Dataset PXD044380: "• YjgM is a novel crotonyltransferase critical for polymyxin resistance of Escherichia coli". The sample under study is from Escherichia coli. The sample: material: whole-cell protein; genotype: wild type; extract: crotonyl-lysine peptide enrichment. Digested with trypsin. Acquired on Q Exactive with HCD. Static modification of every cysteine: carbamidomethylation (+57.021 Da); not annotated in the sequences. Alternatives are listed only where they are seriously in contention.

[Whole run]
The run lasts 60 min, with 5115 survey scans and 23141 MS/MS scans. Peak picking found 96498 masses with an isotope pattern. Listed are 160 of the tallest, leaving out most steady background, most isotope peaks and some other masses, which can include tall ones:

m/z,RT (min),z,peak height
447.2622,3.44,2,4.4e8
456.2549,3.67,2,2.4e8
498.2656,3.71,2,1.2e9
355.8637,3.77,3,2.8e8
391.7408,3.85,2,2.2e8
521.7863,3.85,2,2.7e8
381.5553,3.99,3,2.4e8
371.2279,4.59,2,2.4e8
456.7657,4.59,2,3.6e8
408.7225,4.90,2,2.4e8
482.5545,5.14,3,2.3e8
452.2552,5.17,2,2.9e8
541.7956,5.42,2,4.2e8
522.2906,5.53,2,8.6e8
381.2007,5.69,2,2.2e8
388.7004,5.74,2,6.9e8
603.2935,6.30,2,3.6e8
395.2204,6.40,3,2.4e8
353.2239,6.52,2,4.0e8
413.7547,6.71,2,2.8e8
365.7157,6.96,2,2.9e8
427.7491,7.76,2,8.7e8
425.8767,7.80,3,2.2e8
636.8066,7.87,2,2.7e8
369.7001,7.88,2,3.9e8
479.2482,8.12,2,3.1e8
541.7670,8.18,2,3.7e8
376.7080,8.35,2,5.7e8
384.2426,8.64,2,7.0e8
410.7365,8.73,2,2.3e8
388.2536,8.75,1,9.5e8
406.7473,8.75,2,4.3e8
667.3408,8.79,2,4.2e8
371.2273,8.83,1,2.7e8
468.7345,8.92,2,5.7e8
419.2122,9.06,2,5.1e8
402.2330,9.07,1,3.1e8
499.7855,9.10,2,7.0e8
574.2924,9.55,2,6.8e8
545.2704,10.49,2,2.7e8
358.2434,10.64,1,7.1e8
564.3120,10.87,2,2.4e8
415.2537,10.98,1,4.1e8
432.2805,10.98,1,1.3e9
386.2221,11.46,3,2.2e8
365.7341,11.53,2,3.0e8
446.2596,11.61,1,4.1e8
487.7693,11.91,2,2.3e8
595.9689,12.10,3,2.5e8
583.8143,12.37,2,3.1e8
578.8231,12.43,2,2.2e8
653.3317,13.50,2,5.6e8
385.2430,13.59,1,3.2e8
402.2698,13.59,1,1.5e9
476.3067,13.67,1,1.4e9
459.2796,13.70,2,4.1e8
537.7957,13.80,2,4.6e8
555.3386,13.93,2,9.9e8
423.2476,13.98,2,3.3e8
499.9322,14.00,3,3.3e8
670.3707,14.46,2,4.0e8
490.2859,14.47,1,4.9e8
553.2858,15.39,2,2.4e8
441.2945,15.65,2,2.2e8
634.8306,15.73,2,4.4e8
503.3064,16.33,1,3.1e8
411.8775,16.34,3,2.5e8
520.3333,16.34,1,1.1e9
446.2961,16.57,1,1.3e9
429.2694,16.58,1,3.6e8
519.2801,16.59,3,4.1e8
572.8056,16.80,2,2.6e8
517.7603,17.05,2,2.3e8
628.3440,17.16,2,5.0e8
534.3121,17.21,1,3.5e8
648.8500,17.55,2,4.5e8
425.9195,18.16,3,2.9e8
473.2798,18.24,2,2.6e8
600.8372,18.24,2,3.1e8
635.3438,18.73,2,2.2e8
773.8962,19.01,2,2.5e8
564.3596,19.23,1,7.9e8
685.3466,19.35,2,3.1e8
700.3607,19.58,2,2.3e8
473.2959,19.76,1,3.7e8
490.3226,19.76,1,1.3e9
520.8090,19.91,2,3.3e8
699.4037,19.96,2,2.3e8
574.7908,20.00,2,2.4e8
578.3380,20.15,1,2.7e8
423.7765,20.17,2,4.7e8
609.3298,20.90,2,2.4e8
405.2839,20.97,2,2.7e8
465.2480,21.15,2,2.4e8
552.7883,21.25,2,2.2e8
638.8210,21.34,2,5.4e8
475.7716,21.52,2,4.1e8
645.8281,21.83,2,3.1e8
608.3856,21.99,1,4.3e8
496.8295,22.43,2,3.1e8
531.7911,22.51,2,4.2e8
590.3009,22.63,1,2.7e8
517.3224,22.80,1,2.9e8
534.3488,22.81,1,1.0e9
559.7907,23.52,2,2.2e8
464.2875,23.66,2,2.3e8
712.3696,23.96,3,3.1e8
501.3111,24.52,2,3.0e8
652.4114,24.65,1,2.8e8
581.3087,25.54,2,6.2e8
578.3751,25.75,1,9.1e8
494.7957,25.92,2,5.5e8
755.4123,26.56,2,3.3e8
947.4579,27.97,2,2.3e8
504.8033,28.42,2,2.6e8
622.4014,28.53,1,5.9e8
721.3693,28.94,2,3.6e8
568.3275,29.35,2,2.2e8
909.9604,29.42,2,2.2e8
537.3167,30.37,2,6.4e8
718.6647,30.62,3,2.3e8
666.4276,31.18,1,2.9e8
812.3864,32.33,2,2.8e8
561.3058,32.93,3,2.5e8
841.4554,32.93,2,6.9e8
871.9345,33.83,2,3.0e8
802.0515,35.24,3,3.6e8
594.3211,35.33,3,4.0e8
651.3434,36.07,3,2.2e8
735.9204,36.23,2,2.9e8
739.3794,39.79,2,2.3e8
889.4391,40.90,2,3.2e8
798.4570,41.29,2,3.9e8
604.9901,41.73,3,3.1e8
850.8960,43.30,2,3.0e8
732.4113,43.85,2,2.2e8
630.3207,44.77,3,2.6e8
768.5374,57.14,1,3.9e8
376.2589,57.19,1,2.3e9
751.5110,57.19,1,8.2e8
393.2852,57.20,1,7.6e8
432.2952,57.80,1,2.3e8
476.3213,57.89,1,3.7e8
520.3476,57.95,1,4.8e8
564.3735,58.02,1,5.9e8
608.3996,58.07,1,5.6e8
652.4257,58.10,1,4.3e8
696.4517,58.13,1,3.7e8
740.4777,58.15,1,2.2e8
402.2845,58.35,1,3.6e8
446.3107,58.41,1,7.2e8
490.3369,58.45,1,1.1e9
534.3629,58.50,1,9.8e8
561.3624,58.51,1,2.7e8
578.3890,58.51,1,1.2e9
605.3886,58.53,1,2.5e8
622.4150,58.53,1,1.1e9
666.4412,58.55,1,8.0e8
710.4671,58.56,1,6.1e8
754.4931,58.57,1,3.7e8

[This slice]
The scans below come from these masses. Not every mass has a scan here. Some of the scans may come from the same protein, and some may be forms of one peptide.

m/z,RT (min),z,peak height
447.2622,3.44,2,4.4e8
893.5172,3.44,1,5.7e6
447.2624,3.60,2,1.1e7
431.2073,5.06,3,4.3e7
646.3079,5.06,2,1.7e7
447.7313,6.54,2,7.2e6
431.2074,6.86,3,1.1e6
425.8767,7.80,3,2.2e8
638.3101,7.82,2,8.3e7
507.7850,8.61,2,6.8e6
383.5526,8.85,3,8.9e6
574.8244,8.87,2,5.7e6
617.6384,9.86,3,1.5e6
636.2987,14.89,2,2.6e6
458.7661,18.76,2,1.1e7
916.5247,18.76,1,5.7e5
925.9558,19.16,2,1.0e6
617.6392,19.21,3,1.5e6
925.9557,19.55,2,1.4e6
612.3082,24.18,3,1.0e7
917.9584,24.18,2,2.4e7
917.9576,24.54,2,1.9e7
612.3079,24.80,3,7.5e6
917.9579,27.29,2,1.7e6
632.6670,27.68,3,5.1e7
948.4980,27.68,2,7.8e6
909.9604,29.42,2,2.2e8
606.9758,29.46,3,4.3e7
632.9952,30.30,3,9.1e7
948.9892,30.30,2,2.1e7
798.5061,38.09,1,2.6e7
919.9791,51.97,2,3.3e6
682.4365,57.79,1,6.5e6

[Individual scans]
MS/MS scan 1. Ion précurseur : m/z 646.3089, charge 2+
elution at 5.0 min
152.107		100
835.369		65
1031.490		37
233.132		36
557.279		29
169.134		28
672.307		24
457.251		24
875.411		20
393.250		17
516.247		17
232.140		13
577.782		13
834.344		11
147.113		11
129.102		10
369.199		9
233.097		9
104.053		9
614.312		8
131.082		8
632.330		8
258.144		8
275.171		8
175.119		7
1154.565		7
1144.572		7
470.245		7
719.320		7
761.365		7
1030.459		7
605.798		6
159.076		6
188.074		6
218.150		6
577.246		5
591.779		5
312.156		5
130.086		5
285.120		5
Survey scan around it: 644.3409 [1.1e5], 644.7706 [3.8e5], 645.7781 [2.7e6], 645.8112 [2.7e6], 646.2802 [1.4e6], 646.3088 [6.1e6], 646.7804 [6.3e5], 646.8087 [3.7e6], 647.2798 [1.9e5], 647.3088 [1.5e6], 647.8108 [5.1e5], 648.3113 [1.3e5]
Annotated peaks:
mz,ion
175.12,y1
232.14,y2
369.20,y3
470.25,y4
557.28,y5
672.31,y6
835.37,y7
1031.49,y8
516.25,y8 2+
1144.57,y9
457.25,b3
393.25,b3-CH4SO
233.13,a2
614.31,precursor-CH4SO 2+
104.05,imm(M)
Peptide: M(ox)LK(cr)YDSTHGR, strong, 90%

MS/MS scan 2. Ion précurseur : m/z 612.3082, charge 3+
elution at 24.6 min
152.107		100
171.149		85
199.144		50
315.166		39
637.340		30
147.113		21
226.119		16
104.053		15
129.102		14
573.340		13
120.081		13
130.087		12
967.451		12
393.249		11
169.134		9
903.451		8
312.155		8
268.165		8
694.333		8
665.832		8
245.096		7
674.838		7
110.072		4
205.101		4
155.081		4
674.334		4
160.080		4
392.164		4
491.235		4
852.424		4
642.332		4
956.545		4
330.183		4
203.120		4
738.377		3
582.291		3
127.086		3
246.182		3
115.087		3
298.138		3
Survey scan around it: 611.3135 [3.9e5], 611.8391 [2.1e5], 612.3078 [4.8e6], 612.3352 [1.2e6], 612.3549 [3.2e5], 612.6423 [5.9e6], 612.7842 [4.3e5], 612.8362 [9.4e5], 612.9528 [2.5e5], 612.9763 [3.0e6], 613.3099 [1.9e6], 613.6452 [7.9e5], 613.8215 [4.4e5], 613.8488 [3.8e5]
Annotated peaks:
mz,ion
147.11,y1
246.18,y2
393.25,y3
637.34,y5
738.38,y6
852.42,y7
967.45,y8
582.29,y9 2+
674.33,y11 2+
199.14,b2
330.18,b3
129.10,y1-H2O
130.09,y1-NH3
573.34,y5-CH4SO
903.45,y8-CH4SO
642.33,y11-CH4SO 2+
665.83,y11-NH3 2+
694.33,y12-NH3 2+
171.15,a2
127.09,int(GP-CO)
155.08,int(GP)
245.10,int(PM(ox))
312.16,int(K(cr)D)
392.16,int(PM(ox)F)
491.24,int(PM(ox)FV)
104.05,imm(M)
120.08,imm(F)
Peptide: VVMTGPSK(cr)DNTPM(ox)FVK, very strong, 99%

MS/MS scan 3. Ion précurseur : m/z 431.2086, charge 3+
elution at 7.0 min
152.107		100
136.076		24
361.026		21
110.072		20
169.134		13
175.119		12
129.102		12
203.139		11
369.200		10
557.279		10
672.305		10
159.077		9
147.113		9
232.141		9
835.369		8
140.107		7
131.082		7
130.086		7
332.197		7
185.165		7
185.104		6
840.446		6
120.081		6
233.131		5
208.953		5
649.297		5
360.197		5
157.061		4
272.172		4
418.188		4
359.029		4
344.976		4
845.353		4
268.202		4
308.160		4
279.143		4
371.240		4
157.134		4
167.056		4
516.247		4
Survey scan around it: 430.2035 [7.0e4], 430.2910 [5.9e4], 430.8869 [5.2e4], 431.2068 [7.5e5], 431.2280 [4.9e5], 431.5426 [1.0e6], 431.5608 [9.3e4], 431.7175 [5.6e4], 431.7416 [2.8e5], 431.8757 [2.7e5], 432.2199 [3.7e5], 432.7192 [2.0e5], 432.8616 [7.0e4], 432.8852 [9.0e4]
The same neutral mass as scan 1, at another charge, but 2 min later. Recurring here: that scan's y1, y2, y3, y5, y6, y7 and y8 2+.
Annotated peaks:
mz,ion
175.12,y1
232.14,y2
369.20,y3
185.10,y3 2+
557.28,y5
279.14,y5 2+
672.31,y6
835.37,y7
418.19,y7 2+
516.25,y8 2+
233.13,a2
110.07,imm(H)
136.08,imm(Y)
Peptide: M(ox)LK(cr)YDSTHGR, strong, 90%

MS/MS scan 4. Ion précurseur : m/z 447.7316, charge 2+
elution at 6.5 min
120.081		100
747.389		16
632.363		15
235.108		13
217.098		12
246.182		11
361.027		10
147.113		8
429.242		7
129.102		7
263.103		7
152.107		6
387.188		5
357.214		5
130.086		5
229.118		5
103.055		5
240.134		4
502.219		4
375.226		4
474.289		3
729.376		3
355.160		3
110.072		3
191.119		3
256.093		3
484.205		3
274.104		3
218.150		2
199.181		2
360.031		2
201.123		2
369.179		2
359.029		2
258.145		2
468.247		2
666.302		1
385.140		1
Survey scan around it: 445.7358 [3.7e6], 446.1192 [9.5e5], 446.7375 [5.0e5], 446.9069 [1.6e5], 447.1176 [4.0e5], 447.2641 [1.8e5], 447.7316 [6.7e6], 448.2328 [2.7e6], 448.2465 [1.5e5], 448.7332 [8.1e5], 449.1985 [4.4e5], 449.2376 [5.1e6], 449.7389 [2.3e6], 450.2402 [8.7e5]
Annotated peaks:
mz,ion
147.11,y1
246.18,y2
375.23,y3
474.29,y4
632.36,y6
747.39,y7
263.10,b2
129.10,y1-H2O
130.09,y1-NH3
357.21,y3-H2O
729.38,y7-H2O
235.11,a2
201.12,int(TV)
229.12,int(VE)
240.13,int(GTV-H2O)
256.09,int(DGT-H2O)
258.15,int(GTV)
274.10,int(DGT)
387.19,int(GTVE)
120.08,imm(F)
Peptide: FDGTVEVK, very strong, 99%

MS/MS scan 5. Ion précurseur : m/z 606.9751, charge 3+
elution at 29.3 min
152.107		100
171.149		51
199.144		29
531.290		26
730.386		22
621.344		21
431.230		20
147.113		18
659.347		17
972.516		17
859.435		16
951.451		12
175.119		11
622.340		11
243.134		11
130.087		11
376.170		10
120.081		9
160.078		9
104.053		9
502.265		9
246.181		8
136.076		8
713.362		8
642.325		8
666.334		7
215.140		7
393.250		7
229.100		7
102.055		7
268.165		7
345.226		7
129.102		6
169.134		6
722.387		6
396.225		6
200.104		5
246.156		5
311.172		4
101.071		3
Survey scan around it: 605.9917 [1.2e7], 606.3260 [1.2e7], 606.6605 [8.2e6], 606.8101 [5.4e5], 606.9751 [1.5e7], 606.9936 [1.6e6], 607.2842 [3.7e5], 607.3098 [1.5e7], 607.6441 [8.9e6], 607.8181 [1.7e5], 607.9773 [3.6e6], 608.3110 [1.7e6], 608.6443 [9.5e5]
Compared with scan 2, the neutral mass is about 16.00 Da lighter. The peaks in common include scan 2's b2, y1, y2 and y3. Moved by the same mass, divided by the ion's charge: that scan's y5 to 621.34, y6 to 722.39, y8 to 951.45, y11 2+ to 666.33.
Annotated peaks:
mz,ion
147.11,y1
246.18,y2
393.25,y3
621.34,y5
311.17,y5 2+
722.39,y6
951.45,y8
666.33,y11 2+
199.14,b2
431.23,b4
129.10,y1-H2O
130.09,y1-NH3
171.15,a2
376.17,int(PMF)
104.05,imm(M)
120.08,imm(F)
Peptide: VVMTGPSK(cr)DNTPMFVK, very strong, 99%

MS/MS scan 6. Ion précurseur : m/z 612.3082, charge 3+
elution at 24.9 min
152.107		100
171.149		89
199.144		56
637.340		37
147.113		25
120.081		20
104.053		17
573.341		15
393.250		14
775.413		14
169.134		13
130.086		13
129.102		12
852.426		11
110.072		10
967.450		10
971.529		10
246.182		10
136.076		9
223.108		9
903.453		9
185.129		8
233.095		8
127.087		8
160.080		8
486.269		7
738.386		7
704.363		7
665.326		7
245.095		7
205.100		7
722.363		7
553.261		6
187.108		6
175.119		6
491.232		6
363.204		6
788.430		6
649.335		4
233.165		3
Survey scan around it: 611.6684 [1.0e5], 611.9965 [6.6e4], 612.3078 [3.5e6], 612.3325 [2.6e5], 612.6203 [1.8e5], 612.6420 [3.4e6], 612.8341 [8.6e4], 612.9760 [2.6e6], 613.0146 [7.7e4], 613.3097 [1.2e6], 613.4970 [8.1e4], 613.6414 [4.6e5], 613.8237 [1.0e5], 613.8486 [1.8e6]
Same precursor as scan 2 and at about the same time. Shared peaks include scan 2's b2, y1, y2, y3, y5, y6, y7 and y8.
Annotated peaks:
mz,ion
147.11,y1
246.18,y2
393.25,y3
637.34,y5
738.39,y6
852.43,y7
967.45,y8
199.14,b2
129.10,y1-H2O
130.09,y1-NH3
573.34,y5-CH4SO
788.43,y7-CH4SO
903.45,y8-CH4SO
665.33,y11-H2O 2+
171.15,a2
205.10,int(MT-CO)
233.10,int(MT)
245.10,int(PM(ox))
491.23,int(PM(ox)FV)
104.05,imm(M)
120.08,imm(F)
Peptide: VVMTGPSK(cr)DNTPM(ox)FVK, very strong, 99%

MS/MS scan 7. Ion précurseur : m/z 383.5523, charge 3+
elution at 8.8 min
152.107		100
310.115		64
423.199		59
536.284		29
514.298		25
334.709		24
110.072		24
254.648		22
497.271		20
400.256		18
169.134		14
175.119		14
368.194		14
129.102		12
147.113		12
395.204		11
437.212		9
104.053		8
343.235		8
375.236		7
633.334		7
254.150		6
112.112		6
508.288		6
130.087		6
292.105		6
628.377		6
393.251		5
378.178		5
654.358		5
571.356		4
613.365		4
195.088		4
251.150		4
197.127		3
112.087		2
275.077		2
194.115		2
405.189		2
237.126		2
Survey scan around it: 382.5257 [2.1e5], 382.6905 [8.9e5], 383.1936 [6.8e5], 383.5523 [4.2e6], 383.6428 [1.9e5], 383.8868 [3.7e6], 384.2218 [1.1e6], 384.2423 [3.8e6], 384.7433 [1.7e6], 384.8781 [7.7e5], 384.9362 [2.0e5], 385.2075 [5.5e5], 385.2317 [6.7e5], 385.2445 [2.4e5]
Annotated peaks:
mz,ion
147.11,y1
343.24,y2
400.26,y3
514.30,y4
613.37,y5
310.12,b3
423.20,b4
536.28,b5
129.10,y1-H2O
130.09,y1-NH3
497.27,y4-NH3
292.11,b3-H2O
405.19,b4-H2O
395.20,a4
508.29,a5
195.09,int(GH)
251.15,int(HL)
254.15,int(GK(cr))
368.19,int(NGK(cr))
110.07,imm(H)
Peptide: DGHLIVNGK(cr)K, very strong, 99%

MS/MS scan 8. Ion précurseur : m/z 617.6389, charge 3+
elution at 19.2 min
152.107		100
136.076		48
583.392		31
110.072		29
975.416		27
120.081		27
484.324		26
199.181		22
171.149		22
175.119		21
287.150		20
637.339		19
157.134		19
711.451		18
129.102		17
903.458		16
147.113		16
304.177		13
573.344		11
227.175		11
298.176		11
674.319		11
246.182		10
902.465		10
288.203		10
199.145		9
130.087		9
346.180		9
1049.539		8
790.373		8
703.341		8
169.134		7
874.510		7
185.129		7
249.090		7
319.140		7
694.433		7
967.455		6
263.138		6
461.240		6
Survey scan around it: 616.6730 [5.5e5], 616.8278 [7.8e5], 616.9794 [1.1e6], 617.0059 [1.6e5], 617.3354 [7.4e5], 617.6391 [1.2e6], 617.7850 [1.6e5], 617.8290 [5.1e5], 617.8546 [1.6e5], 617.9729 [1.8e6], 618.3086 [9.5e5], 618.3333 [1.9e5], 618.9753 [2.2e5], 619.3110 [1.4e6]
Against scan 2, the neutral mass is about 15.99 Da heavier. The peaks in common include scan 2's b2, y1, y2, y5 and y8. Moved by the same mass: that scan's b3 to 346.18.
Annotated peaks:
mz,ion
147.11,y1
246.18,y2
637.34,y5
967.46,y8
199.15,b2
346.18,b3
129.10,y1-H2O
130.09,y1-NH3
573.34,y5-CH4SO
903.46,y8-CH4SO
171.15,a2
120.08,imm(F)
Peptide: VVM(ox)TGPSK(cr)DNTPM(ox)FVK, strong, 90%

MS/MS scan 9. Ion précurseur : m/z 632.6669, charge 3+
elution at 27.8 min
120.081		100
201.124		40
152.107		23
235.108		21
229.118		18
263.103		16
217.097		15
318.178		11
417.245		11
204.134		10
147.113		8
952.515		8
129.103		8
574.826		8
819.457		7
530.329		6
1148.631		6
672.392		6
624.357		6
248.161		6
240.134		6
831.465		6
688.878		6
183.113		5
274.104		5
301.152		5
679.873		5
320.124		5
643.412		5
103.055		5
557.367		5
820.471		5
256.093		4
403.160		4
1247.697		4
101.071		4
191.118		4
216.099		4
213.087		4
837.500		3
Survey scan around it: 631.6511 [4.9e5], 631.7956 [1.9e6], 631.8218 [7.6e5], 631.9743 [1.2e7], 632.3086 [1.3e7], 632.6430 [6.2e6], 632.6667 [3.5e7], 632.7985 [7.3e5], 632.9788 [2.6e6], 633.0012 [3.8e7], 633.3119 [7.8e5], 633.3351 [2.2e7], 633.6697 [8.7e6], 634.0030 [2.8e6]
Compared with scan 4, the neutral mass is about 1001.53 Da heavier. Shared peaks include scan 4's b2 and y1. Moved by the same mass: that scan's y2 to 1247.70 (y11 here).
Annotated peaks:
mz,ion
147.11,y1
204.13,y2
318.18,y3
417.25,y4
530.33,y5
643.41,y6
837.50,y8
952.52,y9
1148.63,y10
574.83,y10 2+
1247.70,y11
624.36,y11 2+
688.88,y12 2+
263.10,b2
320.12,b3
129.10,y1-H2O
301.15,y3-NH3
820.47,y8-NH3
679.87,y12-H2O 2+
403.16,b4-H2O
235.11,a2
183.11,int(TV-H2O)
201.12,int(TV)
229.12,int(VE)
256.09,int(DGT-H2O)
274.10,int(DGT)
120.08,imm(F)
Peptide: FDGTVEVK(cr)DGHLIVNGK, very strong, 99%

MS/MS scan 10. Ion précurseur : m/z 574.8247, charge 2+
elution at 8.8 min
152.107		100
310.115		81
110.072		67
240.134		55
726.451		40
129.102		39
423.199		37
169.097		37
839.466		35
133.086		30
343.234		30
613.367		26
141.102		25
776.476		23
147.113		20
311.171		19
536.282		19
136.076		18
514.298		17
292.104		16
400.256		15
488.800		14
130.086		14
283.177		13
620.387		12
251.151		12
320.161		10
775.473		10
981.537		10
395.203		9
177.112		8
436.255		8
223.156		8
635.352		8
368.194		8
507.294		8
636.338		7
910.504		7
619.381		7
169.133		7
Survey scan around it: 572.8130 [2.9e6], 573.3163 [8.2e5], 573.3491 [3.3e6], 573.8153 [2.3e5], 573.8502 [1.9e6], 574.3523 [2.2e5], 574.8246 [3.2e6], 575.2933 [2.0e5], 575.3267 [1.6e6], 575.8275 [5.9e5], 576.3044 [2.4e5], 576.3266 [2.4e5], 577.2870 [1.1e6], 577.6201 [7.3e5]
The same neutral mass as scan 7, at another charge and at about the same time. Shared peaks include that scan's b3, b4, b5, y1, y2, y3, y4 and y5.
Annotated peaks:
mz,ion
147.11,y1
343.23,y2
400.26,y3
514.30,y4
613.37,y5
726.45,y6
488.80,y8 2+
310.12,b3
423.20,b4
536.28,b5
635.35,b6
129.10,y1-H2O
130.09,y1-NH3
292.10,b3-H2O
395.20,a4
223.16,int(HL-CO)
251.15,int(HL)
368.19,int(NGK(cr))
110.07,imm(H)
Peptide: DGHLIVNGK(cr)K, very strong, 99%

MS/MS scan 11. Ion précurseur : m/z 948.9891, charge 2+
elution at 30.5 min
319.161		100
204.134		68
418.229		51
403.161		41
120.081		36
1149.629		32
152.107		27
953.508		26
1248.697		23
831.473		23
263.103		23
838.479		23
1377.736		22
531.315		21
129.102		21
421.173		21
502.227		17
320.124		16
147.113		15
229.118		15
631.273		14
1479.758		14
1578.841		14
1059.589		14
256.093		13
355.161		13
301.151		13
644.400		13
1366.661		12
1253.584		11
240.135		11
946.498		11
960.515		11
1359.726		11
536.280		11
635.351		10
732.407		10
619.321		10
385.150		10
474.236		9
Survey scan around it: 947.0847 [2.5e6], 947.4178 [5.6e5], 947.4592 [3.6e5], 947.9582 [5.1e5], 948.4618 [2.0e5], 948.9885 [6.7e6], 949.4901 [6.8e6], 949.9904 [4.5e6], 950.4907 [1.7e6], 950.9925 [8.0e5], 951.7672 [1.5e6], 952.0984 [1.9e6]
Against scan 9, the neutral mass is about 0.98 Da heavier. Shared peaks include scan 9's b2, b3, y1 and y2. Shifted by that mass: that scan's y3 to 319.16, y4 to 418.23, y5 to 531.32, y6 to 644.40, y8 to 838.48.
Annotated peaks:
mz,ion
147.11,y1
204.13,y2
319.16,y3
418.23,y4
531.32,y5
644.40,y6
838.48,y8
953.51,y9
1149.63,y10
1248.70,y11
1377.74,y12
263.10,b2
320.12,b3
421.17,b4
1253.58,b11
1366.66,b12
1479.76,b13
129.10,y1-H2O
301.15,y3-H2O
1359.73,y12-H2O
403.16,b4-H2O
502.23,b5-H2O
631.27,b6-H2O
229.12,int(VE)
120.08,imm(F)
Peptide: FDGTVEVK(cr)DGHLIVN(deam)GK, strong, 90%

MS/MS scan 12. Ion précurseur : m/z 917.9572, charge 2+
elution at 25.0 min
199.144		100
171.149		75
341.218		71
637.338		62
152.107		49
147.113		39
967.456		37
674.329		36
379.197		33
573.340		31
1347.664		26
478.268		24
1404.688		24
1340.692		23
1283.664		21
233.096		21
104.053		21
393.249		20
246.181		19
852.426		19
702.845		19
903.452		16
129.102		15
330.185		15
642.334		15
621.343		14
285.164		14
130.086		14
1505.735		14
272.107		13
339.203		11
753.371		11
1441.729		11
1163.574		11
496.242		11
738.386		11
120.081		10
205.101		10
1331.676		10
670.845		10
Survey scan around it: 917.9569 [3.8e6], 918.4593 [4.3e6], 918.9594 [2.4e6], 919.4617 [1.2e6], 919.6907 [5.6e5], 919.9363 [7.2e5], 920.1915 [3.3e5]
The same neutral mass as scan 2, in a different charge state and at about the same time. Recurring here: scan 2's y1, y2, y3, y5, y6, y7, y8 and y11 2+.
Annotated peaks:
mz,ion
147.11,y1
246.18,y2
393.25,y3
637.34,y5
738.39,y6
852.43,y7
967.46,y8
1163.57,y9
1347.66,y11
674.33,y11 2+
1404.69,y12
702.85,y12 2+
1505.74,y13
753.37,y13 2+
199.14,b2
330.19,b3
129.10,y1-H2O
130.09,y1-NH3
573.34,y5-CH4SO
903.45,y8-CH4SO
1283.66,y11-CH4SO
642.33,y11-CH4SO 2+
1340.69,y12-CH4SO
670.85,y12-CH4SO 2+
1441.73,y13-CH4SO
171.15,a2
205.10,int(MT-CO)
233.10,int(MT)
496.24,int(PSK(cr)D)
104.05,imm(M)
120.08,imm(F)
Peptide: VVMTGPSK(cr)DNTPM(ox)FVK, very strong, 99%

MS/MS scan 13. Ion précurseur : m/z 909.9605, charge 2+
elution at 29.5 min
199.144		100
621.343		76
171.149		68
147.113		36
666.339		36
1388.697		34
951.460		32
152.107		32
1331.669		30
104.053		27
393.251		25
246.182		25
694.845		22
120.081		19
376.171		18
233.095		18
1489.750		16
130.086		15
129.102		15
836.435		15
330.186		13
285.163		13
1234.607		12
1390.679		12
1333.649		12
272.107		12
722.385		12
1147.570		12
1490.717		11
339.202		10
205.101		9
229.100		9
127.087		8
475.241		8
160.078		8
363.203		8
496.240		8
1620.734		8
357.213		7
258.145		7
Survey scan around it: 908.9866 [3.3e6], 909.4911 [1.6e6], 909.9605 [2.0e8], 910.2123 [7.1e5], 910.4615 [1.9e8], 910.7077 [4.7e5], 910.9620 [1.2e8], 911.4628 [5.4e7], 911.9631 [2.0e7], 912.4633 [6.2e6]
Same neutral mass as scan 5, in a different charge state and at about the same time. The peaks in common include scan 5's b2, y1, y2, y3, y5, y6, y8 and y11 2+.
Annotated peaks:
mz,ion
147.11,y1
246.18,y2
393.25,y3
621.34,y5
722.39,y6
836.44,y7
951.46,y8
1147.57,y9
1234.61,y10
1331.67,y11
666.34,y11 2+
1388.70,y12
694.85,y12 2+
1489.75,y13
199.14,b2
330.19,b3
129.10,y1-H2O
130.09,y1-NH3
171.15,a2
205.10,int(MT-CO)
229.10,int(PM)
233.10,int(MT)
376.17,int(PMF)
475.24,int(PMFV)
496.24,int(PSK(cr)D)
104.05,imm(M)
120.08,imm(F)
Peptide: VVMTGPSK(cr)DNTPMFVK, very strong, 99%

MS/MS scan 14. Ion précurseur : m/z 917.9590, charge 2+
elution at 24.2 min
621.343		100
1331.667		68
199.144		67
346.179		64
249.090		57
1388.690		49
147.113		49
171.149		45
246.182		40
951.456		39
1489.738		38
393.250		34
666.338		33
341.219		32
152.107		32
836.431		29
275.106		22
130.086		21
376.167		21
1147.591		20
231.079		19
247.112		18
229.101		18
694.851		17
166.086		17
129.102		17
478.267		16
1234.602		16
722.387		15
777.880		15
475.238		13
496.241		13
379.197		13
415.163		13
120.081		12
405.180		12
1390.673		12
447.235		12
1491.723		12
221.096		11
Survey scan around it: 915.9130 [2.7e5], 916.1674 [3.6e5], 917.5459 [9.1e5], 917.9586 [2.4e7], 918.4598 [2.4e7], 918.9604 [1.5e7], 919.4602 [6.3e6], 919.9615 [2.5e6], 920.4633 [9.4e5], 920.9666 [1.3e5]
Same neutral mass as scan 2, in a different charge state and at about the same time. A modification may sit on another residue here, which would move the fragments between the two sites. Shared peaks include that scan's b2, y1, y2 and y3.
Annotated peaks:
mz,ion
147.11,y1
246.18,y2
393.25,y3
621.34,y5
722.39,y6
836.43,y7
951.46,y8
1147.59,y9
1331.67,y11
666.34,y11 2+
1388.69,y12
694.85,y12 2+
1489.74,y13
199.14,b2
346.18,b3
129.10,y1-H2O
130.09,y1-NH3
171.15,a2
221.10,int(M(ox)T-CO)
229.10,int(PM)
231.08,int(M(ox)T-H2O)
247.11,int(VM(ox))
249.09,int(M(ox)T)
376.17,int(PMF)
405.18,int(VM(ox)TG)
475.24,int(PMFV)
496.24,int(PSK(cr)D)
120.08,imm(F)
Peptide: VVM(ox)TGPSK(cr)DNTPMFVK, very strong, 99%

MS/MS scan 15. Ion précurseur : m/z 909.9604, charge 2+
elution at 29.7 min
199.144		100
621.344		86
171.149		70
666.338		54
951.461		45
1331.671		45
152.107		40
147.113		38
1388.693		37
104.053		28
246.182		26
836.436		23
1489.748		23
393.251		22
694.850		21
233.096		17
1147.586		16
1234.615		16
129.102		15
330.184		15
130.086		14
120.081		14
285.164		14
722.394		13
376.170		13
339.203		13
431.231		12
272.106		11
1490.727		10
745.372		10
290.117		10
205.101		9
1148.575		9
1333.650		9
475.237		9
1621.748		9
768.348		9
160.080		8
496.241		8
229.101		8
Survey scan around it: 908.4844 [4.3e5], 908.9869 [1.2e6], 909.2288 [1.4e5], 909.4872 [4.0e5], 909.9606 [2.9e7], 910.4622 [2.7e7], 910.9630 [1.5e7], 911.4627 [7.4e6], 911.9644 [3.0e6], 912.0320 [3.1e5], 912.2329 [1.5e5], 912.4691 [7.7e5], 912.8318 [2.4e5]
The same precursor as scan 13 and at about the same time. Recurring here: scan 13's y8, y9, y10, y11, y11 2+, y12, y12 2+ and y13.
Annotated peaks:
mz,ion
147.11,y1
246.18,y2
393.25,y3
621.34,y5
722.39,y6
836.44,y7
951.46,y8
1147.59,y9
1234.62,y10
1331.67,y11
666.34,y11 2+
1388.69,y12
694.85,y12 2+
1489.75,y13
745.37,y13 2+
199.14,b2
330.18,b3
431.23,b4
129.10,y1-H2O
130.09,y1-NH3
171.15,a2
205.10,int(MT-CO)
229.10,int(PM)
233.10,int(MT)
272.11,int(MTG-H2O)
290.12,int(MTG)
376.17,int(PMF)
475.24,int(PMFV)
496.24,int(PSK(cr)D)
104.05,imm(M)
120.08,imm(F)
Peptide: VVMTGPSK(cr)DNTPMFVK, very strong, 99%

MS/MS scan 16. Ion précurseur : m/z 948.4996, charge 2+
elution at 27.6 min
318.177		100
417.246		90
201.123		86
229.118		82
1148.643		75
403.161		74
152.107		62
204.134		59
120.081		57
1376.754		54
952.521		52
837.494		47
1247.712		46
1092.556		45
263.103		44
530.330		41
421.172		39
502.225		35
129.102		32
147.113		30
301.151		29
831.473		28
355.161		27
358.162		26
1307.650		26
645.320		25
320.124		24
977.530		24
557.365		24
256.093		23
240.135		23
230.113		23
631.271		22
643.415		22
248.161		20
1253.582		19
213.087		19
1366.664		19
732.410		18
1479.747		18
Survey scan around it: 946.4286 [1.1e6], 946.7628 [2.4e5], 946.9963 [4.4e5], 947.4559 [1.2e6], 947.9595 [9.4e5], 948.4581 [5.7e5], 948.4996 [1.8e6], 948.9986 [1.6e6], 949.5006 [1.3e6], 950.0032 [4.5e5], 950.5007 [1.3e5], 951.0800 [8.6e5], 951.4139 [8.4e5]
The same neutral mass as scan 9, at another charge and at about the same time. Shared peaks include scan 9's y3, y4, y5, y6, y8, y9, y10 and y11.
Annotated peaks:
mz,ion
147.11,y1
204.13,y2
318.18,y3
417.25,y4
530.33,y5
643.42,y6
837.49,y8
952.52,y9
1148.64,y10
1247.71,y11
1376.75,y12
263.10,b2
320.12,b3
421.17,b4
1253.58,b11
1366.66,b12
1479.75,b13
129.10,y1-H2O
301.15,y3-NH3
403.16,b4-H2O
502.23,b5-H2O
631.27,b6-H2O
201.12,int(TV)
229.12,int(VE)
120.08,imm(F)
Peptide: FDGTVEVK(cr)DGHLIVNGK, very strong, 99%

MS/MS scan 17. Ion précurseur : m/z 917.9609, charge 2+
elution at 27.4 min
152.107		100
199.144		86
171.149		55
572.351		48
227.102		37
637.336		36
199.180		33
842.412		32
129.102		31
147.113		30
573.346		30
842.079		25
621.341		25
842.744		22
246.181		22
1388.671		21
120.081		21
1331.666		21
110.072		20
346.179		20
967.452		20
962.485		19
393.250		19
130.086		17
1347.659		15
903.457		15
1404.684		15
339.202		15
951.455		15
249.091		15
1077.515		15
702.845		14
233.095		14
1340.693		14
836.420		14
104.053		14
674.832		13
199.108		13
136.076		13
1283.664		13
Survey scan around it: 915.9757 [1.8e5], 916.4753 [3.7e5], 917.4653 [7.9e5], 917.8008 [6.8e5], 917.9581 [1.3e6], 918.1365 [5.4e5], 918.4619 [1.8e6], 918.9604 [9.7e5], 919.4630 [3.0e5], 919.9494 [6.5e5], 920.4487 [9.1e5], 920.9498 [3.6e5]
Same precursor as scan 14, but 3 min later. Recurring here: that scan's b2, b3, y1, y2, y3, y5, y8 and y11.
Annotated peaks:
mz,ion
147.11,y1
246.18,y2
393.25,y3
621.34,y5
951.46,y8
1331.67,y11
199.14,b2
346.18,b3
129.10,y1-H2O
130.09,y1-NH3
171.15,a2
104.05,imm(M)
120.08,imm(F)
Peptide: VVM(ox)TGPSK(cr)DNTPMFVK, weak, 60%; alternatively VVMTGPSK(cr)DNTPM(ox)FVK, weak, 40%
These differ only in where the modification sits.

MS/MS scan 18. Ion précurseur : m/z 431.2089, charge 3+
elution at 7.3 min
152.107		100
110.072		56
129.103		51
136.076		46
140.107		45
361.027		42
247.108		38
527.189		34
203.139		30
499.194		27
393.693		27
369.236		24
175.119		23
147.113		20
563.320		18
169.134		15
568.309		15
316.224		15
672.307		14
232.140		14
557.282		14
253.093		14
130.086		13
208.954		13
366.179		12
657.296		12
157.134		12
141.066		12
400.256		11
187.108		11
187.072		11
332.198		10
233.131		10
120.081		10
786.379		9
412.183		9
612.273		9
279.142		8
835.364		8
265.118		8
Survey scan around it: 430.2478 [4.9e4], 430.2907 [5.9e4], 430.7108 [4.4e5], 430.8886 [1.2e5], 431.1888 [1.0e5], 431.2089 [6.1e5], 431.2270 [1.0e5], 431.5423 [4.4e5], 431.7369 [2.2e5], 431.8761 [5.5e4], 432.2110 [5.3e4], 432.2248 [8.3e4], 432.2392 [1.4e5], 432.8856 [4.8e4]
The same precursor as scan 3 and at about the same time. Shared peaks include that scan's y1, y2, y5, y5 2+, y6 and y7.
Annotated peaks:
mz,ion
175.12,y1
232.14,y2
557.28,y5
279.14,y5 2+
672.31,y6
835.36,y7
233.13,a2
110.07,imm(H)
136.08,imm(Y)
Peptide: M(ox)LK(cr)YDSTHGR, moderate, 65%

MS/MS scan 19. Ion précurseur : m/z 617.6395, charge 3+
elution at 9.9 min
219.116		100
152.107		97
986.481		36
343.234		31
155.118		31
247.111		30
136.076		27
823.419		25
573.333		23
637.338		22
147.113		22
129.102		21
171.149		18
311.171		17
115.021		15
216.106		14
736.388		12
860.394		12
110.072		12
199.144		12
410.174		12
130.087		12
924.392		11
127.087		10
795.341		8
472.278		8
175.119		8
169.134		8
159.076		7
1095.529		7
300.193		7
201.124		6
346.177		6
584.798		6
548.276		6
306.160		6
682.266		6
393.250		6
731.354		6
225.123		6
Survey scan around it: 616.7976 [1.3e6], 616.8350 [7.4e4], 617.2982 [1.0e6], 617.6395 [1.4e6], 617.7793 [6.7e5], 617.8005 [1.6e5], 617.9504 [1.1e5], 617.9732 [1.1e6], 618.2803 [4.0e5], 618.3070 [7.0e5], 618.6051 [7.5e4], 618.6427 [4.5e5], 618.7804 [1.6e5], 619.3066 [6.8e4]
Same precursor as scan 8, but 9 min earlier. The peaks in common include that scan's b2, b3, y1 and y5.
Annotated peaks:
mz,ion
147.11,y1
393.25,y3
637.34,y5
199.14,b2
346.18,b3
129.10,y1-H2O
130.09,y1-NH3
171.15,a2
Peptide: VVM(ox)TGPSK(cr)DNTPM(ox)FVK, strong, 90%

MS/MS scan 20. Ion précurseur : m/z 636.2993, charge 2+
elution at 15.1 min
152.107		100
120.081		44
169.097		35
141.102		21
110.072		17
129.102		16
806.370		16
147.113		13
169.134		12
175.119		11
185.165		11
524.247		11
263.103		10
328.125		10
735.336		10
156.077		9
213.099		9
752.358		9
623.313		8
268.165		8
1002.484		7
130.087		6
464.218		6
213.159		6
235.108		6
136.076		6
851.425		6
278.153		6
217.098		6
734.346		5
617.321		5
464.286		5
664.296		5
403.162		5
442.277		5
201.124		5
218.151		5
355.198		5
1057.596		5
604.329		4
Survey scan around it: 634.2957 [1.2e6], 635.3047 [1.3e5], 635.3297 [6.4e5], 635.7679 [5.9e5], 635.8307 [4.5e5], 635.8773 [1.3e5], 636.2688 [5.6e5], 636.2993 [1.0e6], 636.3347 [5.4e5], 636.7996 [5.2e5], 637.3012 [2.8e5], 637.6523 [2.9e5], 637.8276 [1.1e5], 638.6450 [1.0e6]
Compared with scan 9, this peptide measures about 624.39 Da lighter. The peaks in common include scan 9's b2. Moved by the same mass: that scan's y8 to 213.10 (y2 here), y9 to 328.13 (y3 here), y10 to 524.25 (y4 here), y11 to 623.31 (y5 here).
Annotated peaks:
mz,ion
156.08,y1
213.10,y2
328.13,y3
524.25,y4
623.31,y5
752.36,y6
851.43,y7
263.10,b2
734.35,y6-H2O
735.34,y6-NH3
403.16,b4-H2O
235.11,a2
110.07,imm(H)
120.08,imm(F)
Peptide: FDGTVEVK(cr)DGH, strong, 90%

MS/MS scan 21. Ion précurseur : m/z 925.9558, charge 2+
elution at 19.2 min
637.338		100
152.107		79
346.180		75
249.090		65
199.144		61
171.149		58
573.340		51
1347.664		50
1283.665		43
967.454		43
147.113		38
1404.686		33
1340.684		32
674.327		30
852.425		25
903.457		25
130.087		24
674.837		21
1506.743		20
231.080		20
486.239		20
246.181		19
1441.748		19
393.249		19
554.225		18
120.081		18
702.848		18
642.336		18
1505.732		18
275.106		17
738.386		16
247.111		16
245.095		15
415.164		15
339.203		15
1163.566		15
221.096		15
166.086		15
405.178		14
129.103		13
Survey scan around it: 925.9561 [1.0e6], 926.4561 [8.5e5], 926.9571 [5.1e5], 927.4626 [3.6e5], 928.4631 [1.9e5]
The same neutral mass as scan 19, in a different charge state, but 9 min later. Shared peaks include that scan's b2, b3, y1, y3 and y5.
Annotated peaks:
mz,ion
147.11,y1
246.18,y2
393.25,y3
637.34,y5
738.39,y6
852.43,y7
967.45,y8
1347.66,y11
1404.69,y12
702.85,y12 2+
1505.73,y13
199.14,b2
346.18,b3
129.10,y1-H2O
130.09,y1-NH3
573.34,y5-CH4SO
903.46,y8-CH4SO
1283.67,y11-CH4SO
1340.68,y12-CH4SO
486.24,b5-H2O
171.15,a2
221.10,int(M(ox)T-CO)
231.08,int(M(ox)T-H2O)
245.10,int(PM(ox))
247.11,int(VM(ox))
249.09,int(M(ox)T)
405.18,int(VM(ox)TG)
120.08,imm(F)
1506.74,y13 13C
Peptide: VVM(ox)TGPSK(cr)DNTPM(ox)FVK, very strong, 99%

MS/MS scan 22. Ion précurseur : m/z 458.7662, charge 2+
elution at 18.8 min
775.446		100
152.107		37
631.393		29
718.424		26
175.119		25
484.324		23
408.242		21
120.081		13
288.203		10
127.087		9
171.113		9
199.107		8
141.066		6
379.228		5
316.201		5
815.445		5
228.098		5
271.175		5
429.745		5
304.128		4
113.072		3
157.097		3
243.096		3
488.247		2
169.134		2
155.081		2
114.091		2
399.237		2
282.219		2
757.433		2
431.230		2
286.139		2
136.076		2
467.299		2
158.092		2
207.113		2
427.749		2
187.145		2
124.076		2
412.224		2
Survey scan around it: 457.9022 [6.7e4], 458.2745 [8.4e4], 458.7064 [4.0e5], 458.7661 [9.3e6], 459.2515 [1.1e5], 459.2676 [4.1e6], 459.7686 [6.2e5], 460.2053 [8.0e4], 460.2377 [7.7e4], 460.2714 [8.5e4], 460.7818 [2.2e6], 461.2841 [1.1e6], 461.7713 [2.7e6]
Annotated peaks:
mz,ion
175.12,y1
288.20,y2
484.32,y3
631.39,y4
316.20,y4 2+
157.10,b2
286.14,b3
158.09,y1-NH3
271.18,y2-NH3
467.30,y3-NH3
120.08,imm(F)
Peptide: VGEFK(cr)LR, strong, 85%

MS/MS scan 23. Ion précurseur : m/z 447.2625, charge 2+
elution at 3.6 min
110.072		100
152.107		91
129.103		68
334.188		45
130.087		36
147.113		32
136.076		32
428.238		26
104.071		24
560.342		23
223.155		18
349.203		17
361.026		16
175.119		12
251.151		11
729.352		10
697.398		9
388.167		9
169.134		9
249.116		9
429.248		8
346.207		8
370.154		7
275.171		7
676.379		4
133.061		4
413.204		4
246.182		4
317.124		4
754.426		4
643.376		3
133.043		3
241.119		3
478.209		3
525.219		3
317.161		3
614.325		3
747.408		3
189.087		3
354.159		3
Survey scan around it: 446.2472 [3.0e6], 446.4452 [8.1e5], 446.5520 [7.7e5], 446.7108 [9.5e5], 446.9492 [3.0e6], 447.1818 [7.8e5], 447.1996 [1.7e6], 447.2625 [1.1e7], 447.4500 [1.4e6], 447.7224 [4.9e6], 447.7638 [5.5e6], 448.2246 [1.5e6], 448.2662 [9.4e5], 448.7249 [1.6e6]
Annotated peaks:
mz,ion
147.11,y1
275.17,y3
346.21,y4
560.34,y6
697.40,y7
349.20,y7 2+
334.19,b2
676.38,b6
747.41,b7
129.10,y1-H2O
130.09,y1-NH3
429.25,y5-H2O
317.16,b2-NH3
169.13,a1
223.16,int(HI-CO)
251.15,int(HI)
110.07,imm(H)
Peptide: K(cr)HITAGAK, very strong, 99%

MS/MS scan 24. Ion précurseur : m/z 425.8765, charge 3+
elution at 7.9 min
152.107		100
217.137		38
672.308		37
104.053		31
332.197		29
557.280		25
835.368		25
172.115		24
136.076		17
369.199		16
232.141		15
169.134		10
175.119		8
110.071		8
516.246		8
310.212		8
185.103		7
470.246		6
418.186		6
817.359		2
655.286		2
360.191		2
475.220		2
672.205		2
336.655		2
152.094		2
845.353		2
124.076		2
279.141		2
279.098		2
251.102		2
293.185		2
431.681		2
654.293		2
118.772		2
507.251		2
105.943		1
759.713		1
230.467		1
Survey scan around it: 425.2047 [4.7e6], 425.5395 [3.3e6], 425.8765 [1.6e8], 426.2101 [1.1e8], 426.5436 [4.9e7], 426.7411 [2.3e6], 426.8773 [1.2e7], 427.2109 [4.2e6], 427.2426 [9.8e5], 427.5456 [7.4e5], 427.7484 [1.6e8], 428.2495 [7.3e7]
Relative to scan 1, this peptide measures about 16.00 Da lighter. Shared peaks include that scan's y1, y2, y3, y4, y5, y6, y7 and y8 2+.
Annotated peaks:
mz,ion
175.12,y1
232.14,y2
369.20,y3
185.10,y3 2+
470.25,y4
557.28,y5
279.14,y5 2+
672.31,y6
336.66,y6 2+
835.37,y7
418.19,y7 2+
516.25,y8 2+
654.29,y6-H2O
655.29,y6-NH3
817.36,y7-H2O
507.25,y8-H2O 2+
217.14,a2
251.10,int(YD-CO)
279.10,int(YD)
310.21,int(LK(cr))
332.20,int(K(cr)Y-CO)
360.19,int(K(cr)Y)
475.22,int(K(cr)YD)
104.05,imm(M)
110.07,imm(H)
136.08,imm(Y)
Peptide: MLK(cr)YDSTHGR, strong, 90%

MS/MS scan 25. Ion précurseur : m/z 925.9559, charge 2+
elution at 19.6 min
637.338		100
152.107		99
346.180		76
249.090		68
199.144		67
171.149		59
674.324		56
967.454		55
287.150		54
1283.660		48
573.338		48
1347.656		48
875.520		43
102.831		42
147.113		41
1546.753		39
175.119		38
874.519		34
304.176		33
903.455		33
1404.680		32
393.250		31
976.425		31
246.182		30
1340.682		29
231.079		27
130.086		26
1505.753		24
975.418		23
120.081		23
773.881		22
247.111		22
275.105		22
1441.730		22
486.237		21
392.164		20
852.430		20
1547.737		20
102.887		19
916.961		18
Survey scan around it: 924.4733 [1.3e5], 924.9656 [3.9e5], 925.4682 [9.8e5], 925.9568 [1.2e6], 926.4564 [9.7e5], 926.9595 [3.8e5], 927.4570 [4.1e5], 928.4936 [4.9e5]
Same precursor as scan 21 and at about the same time. Shared peaks include that scan's y1, y2, y3, y5, y7, y8, y11 and y12.
Annotated peaks:
mz,ion
147.11,y1
246.18,y2
393.25,y3
637.34,y5
852.43,y7
967.45,y8
1347.66,y11
1404.68,y12
199.14,b2
346.18,b3
130.09,y1-NH3
573.34,y5-CH4SO
903.46,y8-CH4SO
1283.66,y11-CH4SO
1340.68,y12-CH4SO
1441.73,y13-CH4SO
486.24,b5-H2O
171.15,a2
231.08,int(M(ox)T-H2O)
247.11,int(VM(ox))
249.09,int(M(ox)T)
392.16,int(PM(ox)F)
120.08,imm(F)
Peptide: VVM(ox)TGPSK(cr)DNTPM(ox)FVK, very strong, 99%

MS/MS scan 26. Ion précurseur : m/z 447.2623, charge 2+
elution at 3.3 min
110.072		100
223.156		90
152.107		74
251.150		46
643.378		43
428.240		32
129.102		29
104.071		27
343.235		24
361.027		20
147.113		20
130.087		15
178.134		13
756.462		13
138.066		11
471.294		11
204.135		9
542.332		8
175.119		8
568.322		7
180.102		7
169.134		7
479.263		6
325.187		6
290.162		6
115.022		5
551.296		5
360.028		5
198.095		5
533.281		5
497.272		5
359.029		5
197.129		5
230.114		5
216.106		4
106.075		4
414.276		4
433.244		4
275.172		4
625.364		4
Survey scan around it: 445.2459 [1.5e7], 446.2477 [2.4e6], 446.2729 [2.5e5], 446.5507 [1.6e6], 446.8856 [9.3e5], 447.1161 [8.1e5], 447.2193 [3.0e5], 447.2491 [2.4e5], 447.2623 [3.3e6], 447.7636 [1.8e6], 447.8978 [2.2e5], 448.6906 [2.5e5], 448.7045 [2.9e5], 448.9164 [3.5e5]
Annotated peaks:
mz,ion
147.11,y1
343.24,y2
414.28,y3
471.29,y4
542.33,y5
643.38,y6
756.46,y7
251.15,b2
551.30,b6
129.10,y1-H2O
130.09,y1-NH3
625.36,y6-H2O
533.28,b6-H2O
223.16,a2
230.11,int(TAG)
325.19,int(GAK(cr))
110.07,imm(H)
Peptide: HITAGAK(cr)K, very strong, 99%

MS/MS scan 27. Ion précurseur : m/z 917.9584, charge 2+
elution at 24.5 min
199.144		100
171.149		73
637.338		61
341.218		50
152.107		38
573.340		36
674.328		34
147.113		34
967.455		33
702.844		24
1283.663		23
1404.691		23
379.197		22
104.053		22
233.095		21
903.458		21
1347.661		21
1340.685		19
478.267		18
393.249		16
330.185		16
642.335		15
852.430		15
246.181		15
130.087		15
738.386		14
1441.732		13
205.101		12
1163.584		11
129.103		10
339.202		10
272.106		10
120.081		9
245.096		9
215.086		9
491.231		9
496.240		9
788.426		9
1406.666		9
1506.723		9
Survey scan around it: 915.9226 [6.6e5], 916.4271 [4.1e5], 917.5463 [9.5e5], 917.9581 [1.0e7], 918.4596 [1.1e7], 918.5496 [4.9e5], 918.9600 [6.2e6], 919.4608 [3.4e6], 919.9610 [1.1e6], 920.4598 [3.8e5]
Same neutral mass as scan 2, in a different charge state and at about the same time. The peaks in common include scan 2's y1, y2, y3, y5, y6, y7, y8 and y11 2+.
Annotated peaks:
mz,ion
147.11,y1
246.18,y2
393.25,y3
637.34,y5
738.39,y6
852.43,y7
967.46,y8
1163.58,y9
1347.66,y11
674.33,y11 2+
1404.69,y12
702.84,y12 2+
199.14,b2
330.19,b3
129.10,y1-H2O
130.09,y1-NH3
573.34,y5-CH4SO
788.43,y7-CH4SO
903.46,y8-CH4SO
1283.66,y11-CH4SO
642.34,y11-CH4SO 2+
1340.69,y12-CH4SO
1441.73,y13-CH4SO
171.15,a2
205.10,int(MT-CO)
215.09,int(MT-H2O)
233.10,int(MT)
245.10,int(PM(ox))
491.23,int(PM(ox)FV)
496.24,int(PSK(cr)D)
104.05,imm(M)
120.08,imm(F)
Peptide: VVMTGPSK(cr)DNTPM(ox)FVK, very strong, 99%

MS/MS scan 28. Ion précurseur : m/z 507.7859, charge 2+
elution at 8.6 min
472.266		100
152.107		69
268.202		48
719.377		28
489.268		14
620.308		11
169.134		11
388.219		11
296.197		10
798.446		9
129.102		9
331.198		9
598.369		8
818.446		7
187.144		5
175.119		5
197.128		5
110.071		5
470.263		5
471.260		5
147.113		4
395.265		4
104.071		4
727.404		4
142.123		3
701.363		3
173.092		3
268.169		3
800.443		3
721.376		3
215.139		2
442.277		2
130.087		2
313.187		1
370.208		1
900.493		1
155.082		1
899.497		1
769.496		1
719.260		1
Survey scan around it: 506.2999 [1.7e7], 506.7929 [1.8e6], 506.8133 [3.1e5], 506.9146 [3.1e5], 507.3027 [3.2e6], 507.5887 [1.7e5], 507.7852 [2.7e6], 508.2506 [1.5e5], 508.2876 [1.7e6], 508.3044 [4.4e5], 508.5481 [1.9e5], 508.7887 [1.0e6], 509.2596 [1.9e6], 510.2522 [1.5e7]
Annotated peaks:
mz,ion
147.11,y1
331.20,y3
388.22,y4
489.27,y5
620.31,y6
719.38,y7
818.45,y8
296.20,b2
395.27,b3
129.10,y1-H2O
130.09,y1-NH3
313.19,y3-H2O
370.21,y4-H2O
471.26,y5-H2O
701.36,y7-H2O
800.44,y8-H2O
169.13,a1
268.20,a2
155.08,int(GP)
Peptide: K(cr)VVMTGPSK, very strong, 99%

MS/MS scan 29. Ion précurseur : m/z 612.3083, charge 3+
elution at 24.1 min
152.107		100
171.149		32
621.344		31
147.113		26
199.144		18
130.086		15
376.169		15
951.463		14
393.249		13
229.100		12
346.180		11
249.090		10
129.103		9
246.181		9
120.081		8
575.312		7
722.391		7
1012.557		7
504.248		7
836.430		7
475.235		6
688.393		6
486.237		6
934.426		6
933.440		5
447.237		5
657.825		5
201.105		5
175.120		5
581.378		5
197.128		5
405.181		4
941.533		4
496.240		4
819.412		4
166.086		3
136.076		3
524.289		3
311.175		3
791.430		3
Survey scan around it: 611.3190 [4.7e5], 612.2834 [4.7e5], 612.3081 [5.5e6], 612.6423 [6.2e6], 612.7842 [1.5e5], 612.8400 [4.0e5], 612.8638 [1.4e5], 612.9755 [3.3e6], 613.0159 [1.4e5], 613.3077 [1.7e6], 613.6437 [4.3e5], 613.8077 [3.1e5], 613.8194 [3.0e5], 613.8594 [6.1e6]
The same precursor as scan 2. A modification may sit on another residue here, which would move the fragments between the two sites. Recurring here: scan 2's b2, y1, y2 and y3.
Annotated peaks:
mz,ion
147.11,y1
246.18,y2
393.25,y3
197.13,y3 2+
524.29,y4
621.34,y5
311.18,y5 2+
722.39,y6
836.43,y7
951.46,y8
199.14,b2
346.18,b3
504.25,b5
129.10,y1-H2O
130.09,y1-NH3
819.41,y7-NH3
934.43,y8-NH3
657.83,y11-NH3 2+
486.24,b5-H2O
171.15,a2
201.11,int(PM-CO)
229.10,int(PM)
249.09,int(M(ox)T)
376.17,int(PMF)
405.18,int(VM(ox)TG)
475.24,int(PMFV)
496.24,int(PSK(cr)D)
120.08,imm(F)
Peptide: VVM(ox)TGPSK(cr)DNTPMFVK, very strong, 99%

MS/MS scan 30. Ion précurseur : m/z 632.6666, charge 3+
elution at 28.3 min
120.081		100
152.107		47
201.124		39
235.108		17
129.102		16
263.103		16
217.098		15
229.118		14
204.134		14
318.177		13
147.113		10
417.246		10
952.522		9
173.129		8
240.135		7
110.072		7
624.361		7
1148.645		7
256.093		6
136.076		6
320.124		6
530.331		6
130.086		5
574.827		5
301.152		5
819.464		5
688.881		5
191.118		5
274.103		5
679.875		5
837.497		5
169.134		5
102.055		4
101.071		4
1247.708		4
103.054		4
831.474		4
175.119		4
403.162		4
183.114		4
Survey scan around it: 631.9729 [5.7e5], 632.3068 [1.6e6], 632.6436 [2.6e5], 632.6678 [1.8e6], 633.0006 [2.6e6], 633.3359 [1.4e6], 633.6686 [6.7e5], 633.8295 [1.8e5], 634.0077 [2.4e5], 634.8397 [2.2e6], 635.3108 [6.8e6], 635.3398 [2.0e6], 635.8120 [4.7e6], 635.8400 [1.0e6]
Same precursor as scan 9. The peaks in common include that scan's y5, y8, y9, y10, y10 2+, y11, y11 2+ and y12 2+.
Annotated peaks:
mz,ion
147.11,y1
204.13,y2
318.18,y3
417.25,y4
530.33,y5
837.50,y8
952.52,y9
1148.65,y10
574.83,y10 2+
1247.71,y11
624.36,y11 2+
688.88,y12 2+
263.10,b2
320.12,b3
129.10,y1-H2O
130.09,y1-NH3
301.15,y3-NH3
679.88,y12-H2O 2+
403.16,b4-H2O
235.11,a2
173.13,int(TV-CO)
183.11,int(TV-H2O)
201.12,int(TV)
229.12,int(VE)
256.09,int(DGT-H2O)
274.10,int(DGT)
102.06,imm(E)
110.07,imm(H)
120.08,imm(F)
Peptide: FDGTVEVK(cr)DGHLIVNGK, very strong, 99%

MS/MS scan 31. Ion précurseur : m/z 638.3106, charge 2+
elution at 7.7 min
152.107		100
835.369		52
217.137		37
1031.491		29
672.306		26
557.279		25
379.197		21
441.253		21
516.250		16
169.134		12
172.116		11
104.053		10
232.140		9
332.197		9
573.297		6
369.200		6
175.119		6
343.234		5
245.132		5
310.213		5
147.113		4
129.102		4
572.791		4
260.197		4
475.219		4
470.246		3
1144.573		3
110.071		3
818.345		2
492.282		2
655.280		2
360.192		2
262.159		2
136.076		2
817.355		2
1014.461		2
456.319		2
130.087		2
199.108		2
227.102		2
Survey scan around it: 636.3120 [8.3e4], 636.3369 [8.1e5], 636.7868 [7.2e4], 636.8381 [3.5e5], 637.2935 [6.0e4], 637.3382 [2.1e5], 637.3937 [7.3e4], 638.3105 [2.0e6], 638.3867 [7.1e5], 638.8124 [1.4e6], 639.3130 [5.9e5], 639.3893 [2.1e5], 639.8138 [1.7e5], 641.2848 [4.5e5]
Same neutral mass as scan 24, in a different charge state and at about the same time. The peaks in common include scan 24's y1, y2, y3, y4, y5, y6, y7 and y8 2+.
Annotated peaks:
mz,ion
175.12,y1
232.14,y2
369.20,y3
470.25,y4
557.28,y5
672.31,y6
835.37,y7
1031.49,y8
516.25,y8 2+
1144.57,y9
572.79,y9 2+
245.13,b2
441.25,b3
655.28,y6-NH3
817.36,y7-H2O
818.35,y7-NH3
1014.46,y8-NH3
217.14,a2
310.21,int(LK(cr))
332.20,int(K(cr)Y-CO)
360.19,int(K(cr)Y)
475.22,int(K(cr)YD)
104.05,imm(M)
110.07,imm(H)
136.08,imm(Y)
Peptide: MLK(cr)YDSTHGR, strong, 90%

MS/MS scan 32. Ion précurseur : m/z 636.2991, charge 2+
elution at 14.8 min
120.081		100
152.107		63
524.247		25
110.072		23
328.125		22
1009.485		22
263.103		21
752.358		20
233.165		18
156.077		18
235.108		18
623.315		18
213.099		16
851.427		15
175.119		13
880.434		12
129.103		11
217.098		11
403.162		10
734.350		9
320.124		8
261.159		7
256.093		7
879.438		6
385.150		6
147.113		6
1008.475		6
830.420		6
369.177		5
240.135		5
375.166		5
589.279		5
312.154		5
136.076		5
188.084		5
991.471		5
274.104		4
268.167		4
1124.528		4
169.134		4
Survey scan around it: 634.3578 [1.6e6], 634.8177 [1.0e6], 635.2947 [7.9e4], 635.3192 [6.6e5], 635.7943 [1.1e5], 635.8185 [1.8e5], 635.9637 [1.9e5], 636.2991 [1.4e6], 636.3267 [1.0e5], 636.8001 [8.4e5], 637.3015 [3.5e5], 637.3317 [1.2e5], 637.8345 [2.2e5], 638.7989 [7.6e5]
The same precursor as scan 20 and at about the same time. Shared peaks include that scan's b2, y1, y2, y3, y4, y5, y6 and y7.
Annotated peaks:
mz,ion
156.08,y1
213.10,y2
328.13,y3
524.25,y4
623.32,y5
752.36,y6
851.43,y7
1124.53,y10
263.10,b2
320.12,b3
734.35,y6-H2O
403.16,b4-H2O
235.11,a2
256.09,int(DGT-H2O)
274.10,int(DGT)
312.15,int(K(cr)D)
369.18,int(K(cr)DG)
110.07,imm(H)
120.08,imm(F)
Peptide: FDGTVEVK(cr)DGH, strong, 90%

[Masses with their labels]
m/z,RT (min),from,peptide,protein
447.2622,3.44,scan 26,HITAGAK(cr)K,gapA
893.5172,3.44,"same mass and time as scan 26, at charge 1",HITAGAK(cr)K,gapA
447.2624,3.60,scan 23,K(cr)HITAGAK,gapA
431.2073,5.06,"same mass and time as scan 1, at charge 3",M(ox)LK(cr)YDSTHGR,gapA
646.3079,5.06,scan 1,M(ox)LK(cr)YDSTHGR,gapA
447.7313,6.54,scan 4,FDGTVEVK,gapA
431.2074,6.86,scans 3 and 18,M(ox)LK(cr)YDSTHGR,gapA
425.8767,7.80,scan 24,MLK(cr)YDSTHGR,gapA
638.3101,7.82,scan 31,MLK(cr)YDSTHGR,gapA
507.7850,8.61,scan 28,K(cr)VVMTGPSK,gapA
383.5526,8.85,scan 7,DGHLIVNGK(cr)K,gapA
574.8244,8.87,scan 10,DGHLIVNGK(cr)K,gapA
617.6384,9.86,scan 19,VVM(ox)TGPSK(cr)DNTPM(ox)FVK,gapA
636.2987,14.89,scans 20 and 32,FDGTVEVK(cr)DGH,gapA
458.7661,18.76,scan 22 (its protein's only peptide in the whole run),VGEFK(cr)LR,"Protease 1 (P15636) of Achromobacter lyticus, a contaminant (rests on one peptide)"
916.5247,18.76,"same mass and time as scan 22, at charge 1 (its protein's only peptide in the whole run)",VGEFK(cr)LR,"Protease 1 (P15636) of Achromobacter lyticus, a contaminant (rests on one peptide)"
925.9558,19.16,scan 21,VVM(ox)TGPSK(cr)DNTPM(ox)FVK,gapA
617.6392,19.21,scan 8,VVM(ox)TGPSK(cr)DNTPM(ox)FVK,gapA
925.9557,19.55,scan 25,VVM(ox)TGPSK(cr)DNTPM(ox)FVK,gapA
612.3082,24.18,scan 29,VVM(ox)TGPSK(cr)DNTPMFVK,gapA
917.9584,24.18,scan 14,VVM(ox)TGPSK(cr)DNTPMFVK,gapA
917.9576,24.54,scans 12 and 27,VVMTGPSK(cr)DNTPM(ox)FVK,gapA
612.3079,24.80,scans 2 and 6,VVMTGPSK(cr)DNTPM(ox)FVK,gapA
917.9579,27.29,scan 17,VVM(ox)TGPSK(cr)DNTPMFVK (site uncertain),gapA
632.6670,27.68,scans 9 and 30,FDGTVEVK(cr)DGHLIVNGK,gapA
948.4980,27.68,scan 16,FDGTVEVK(cr)DGHLIVNGK,gapA
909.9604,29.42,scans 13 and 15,VVMTGPSK(cr)DNTPMFVK,gapA
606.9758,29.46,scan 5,VVMTGPSK(cr)DNTPMFVK,gapA
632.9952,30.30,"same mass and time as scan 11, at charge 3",FDGTVEVK(cr)DGHLIVN(deam)GK,gapA
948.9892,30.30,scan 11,FDGTVEVK(cr)DGHLIVN(deam)GK,gapA
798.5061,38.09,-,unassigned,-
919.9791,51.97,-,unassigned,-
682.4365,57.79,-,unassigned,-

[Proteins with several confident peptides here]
- Scans 1, 2, 3, 4, 5, 6, 7, 8, 9, 10, 11, 12, 13, 14, 15, 16, 17, 19, 20, 21, 23, 24, 25, 26, 27, 28, 29, 30, 31 and 32: 9 peptides of Glyceraldehyde-3-phosphate dehydrogenase A (gapA, P0A9B4). These scans cover residues 44-71 and 108-132 of its 331 residues. Scan 18 may belong here too.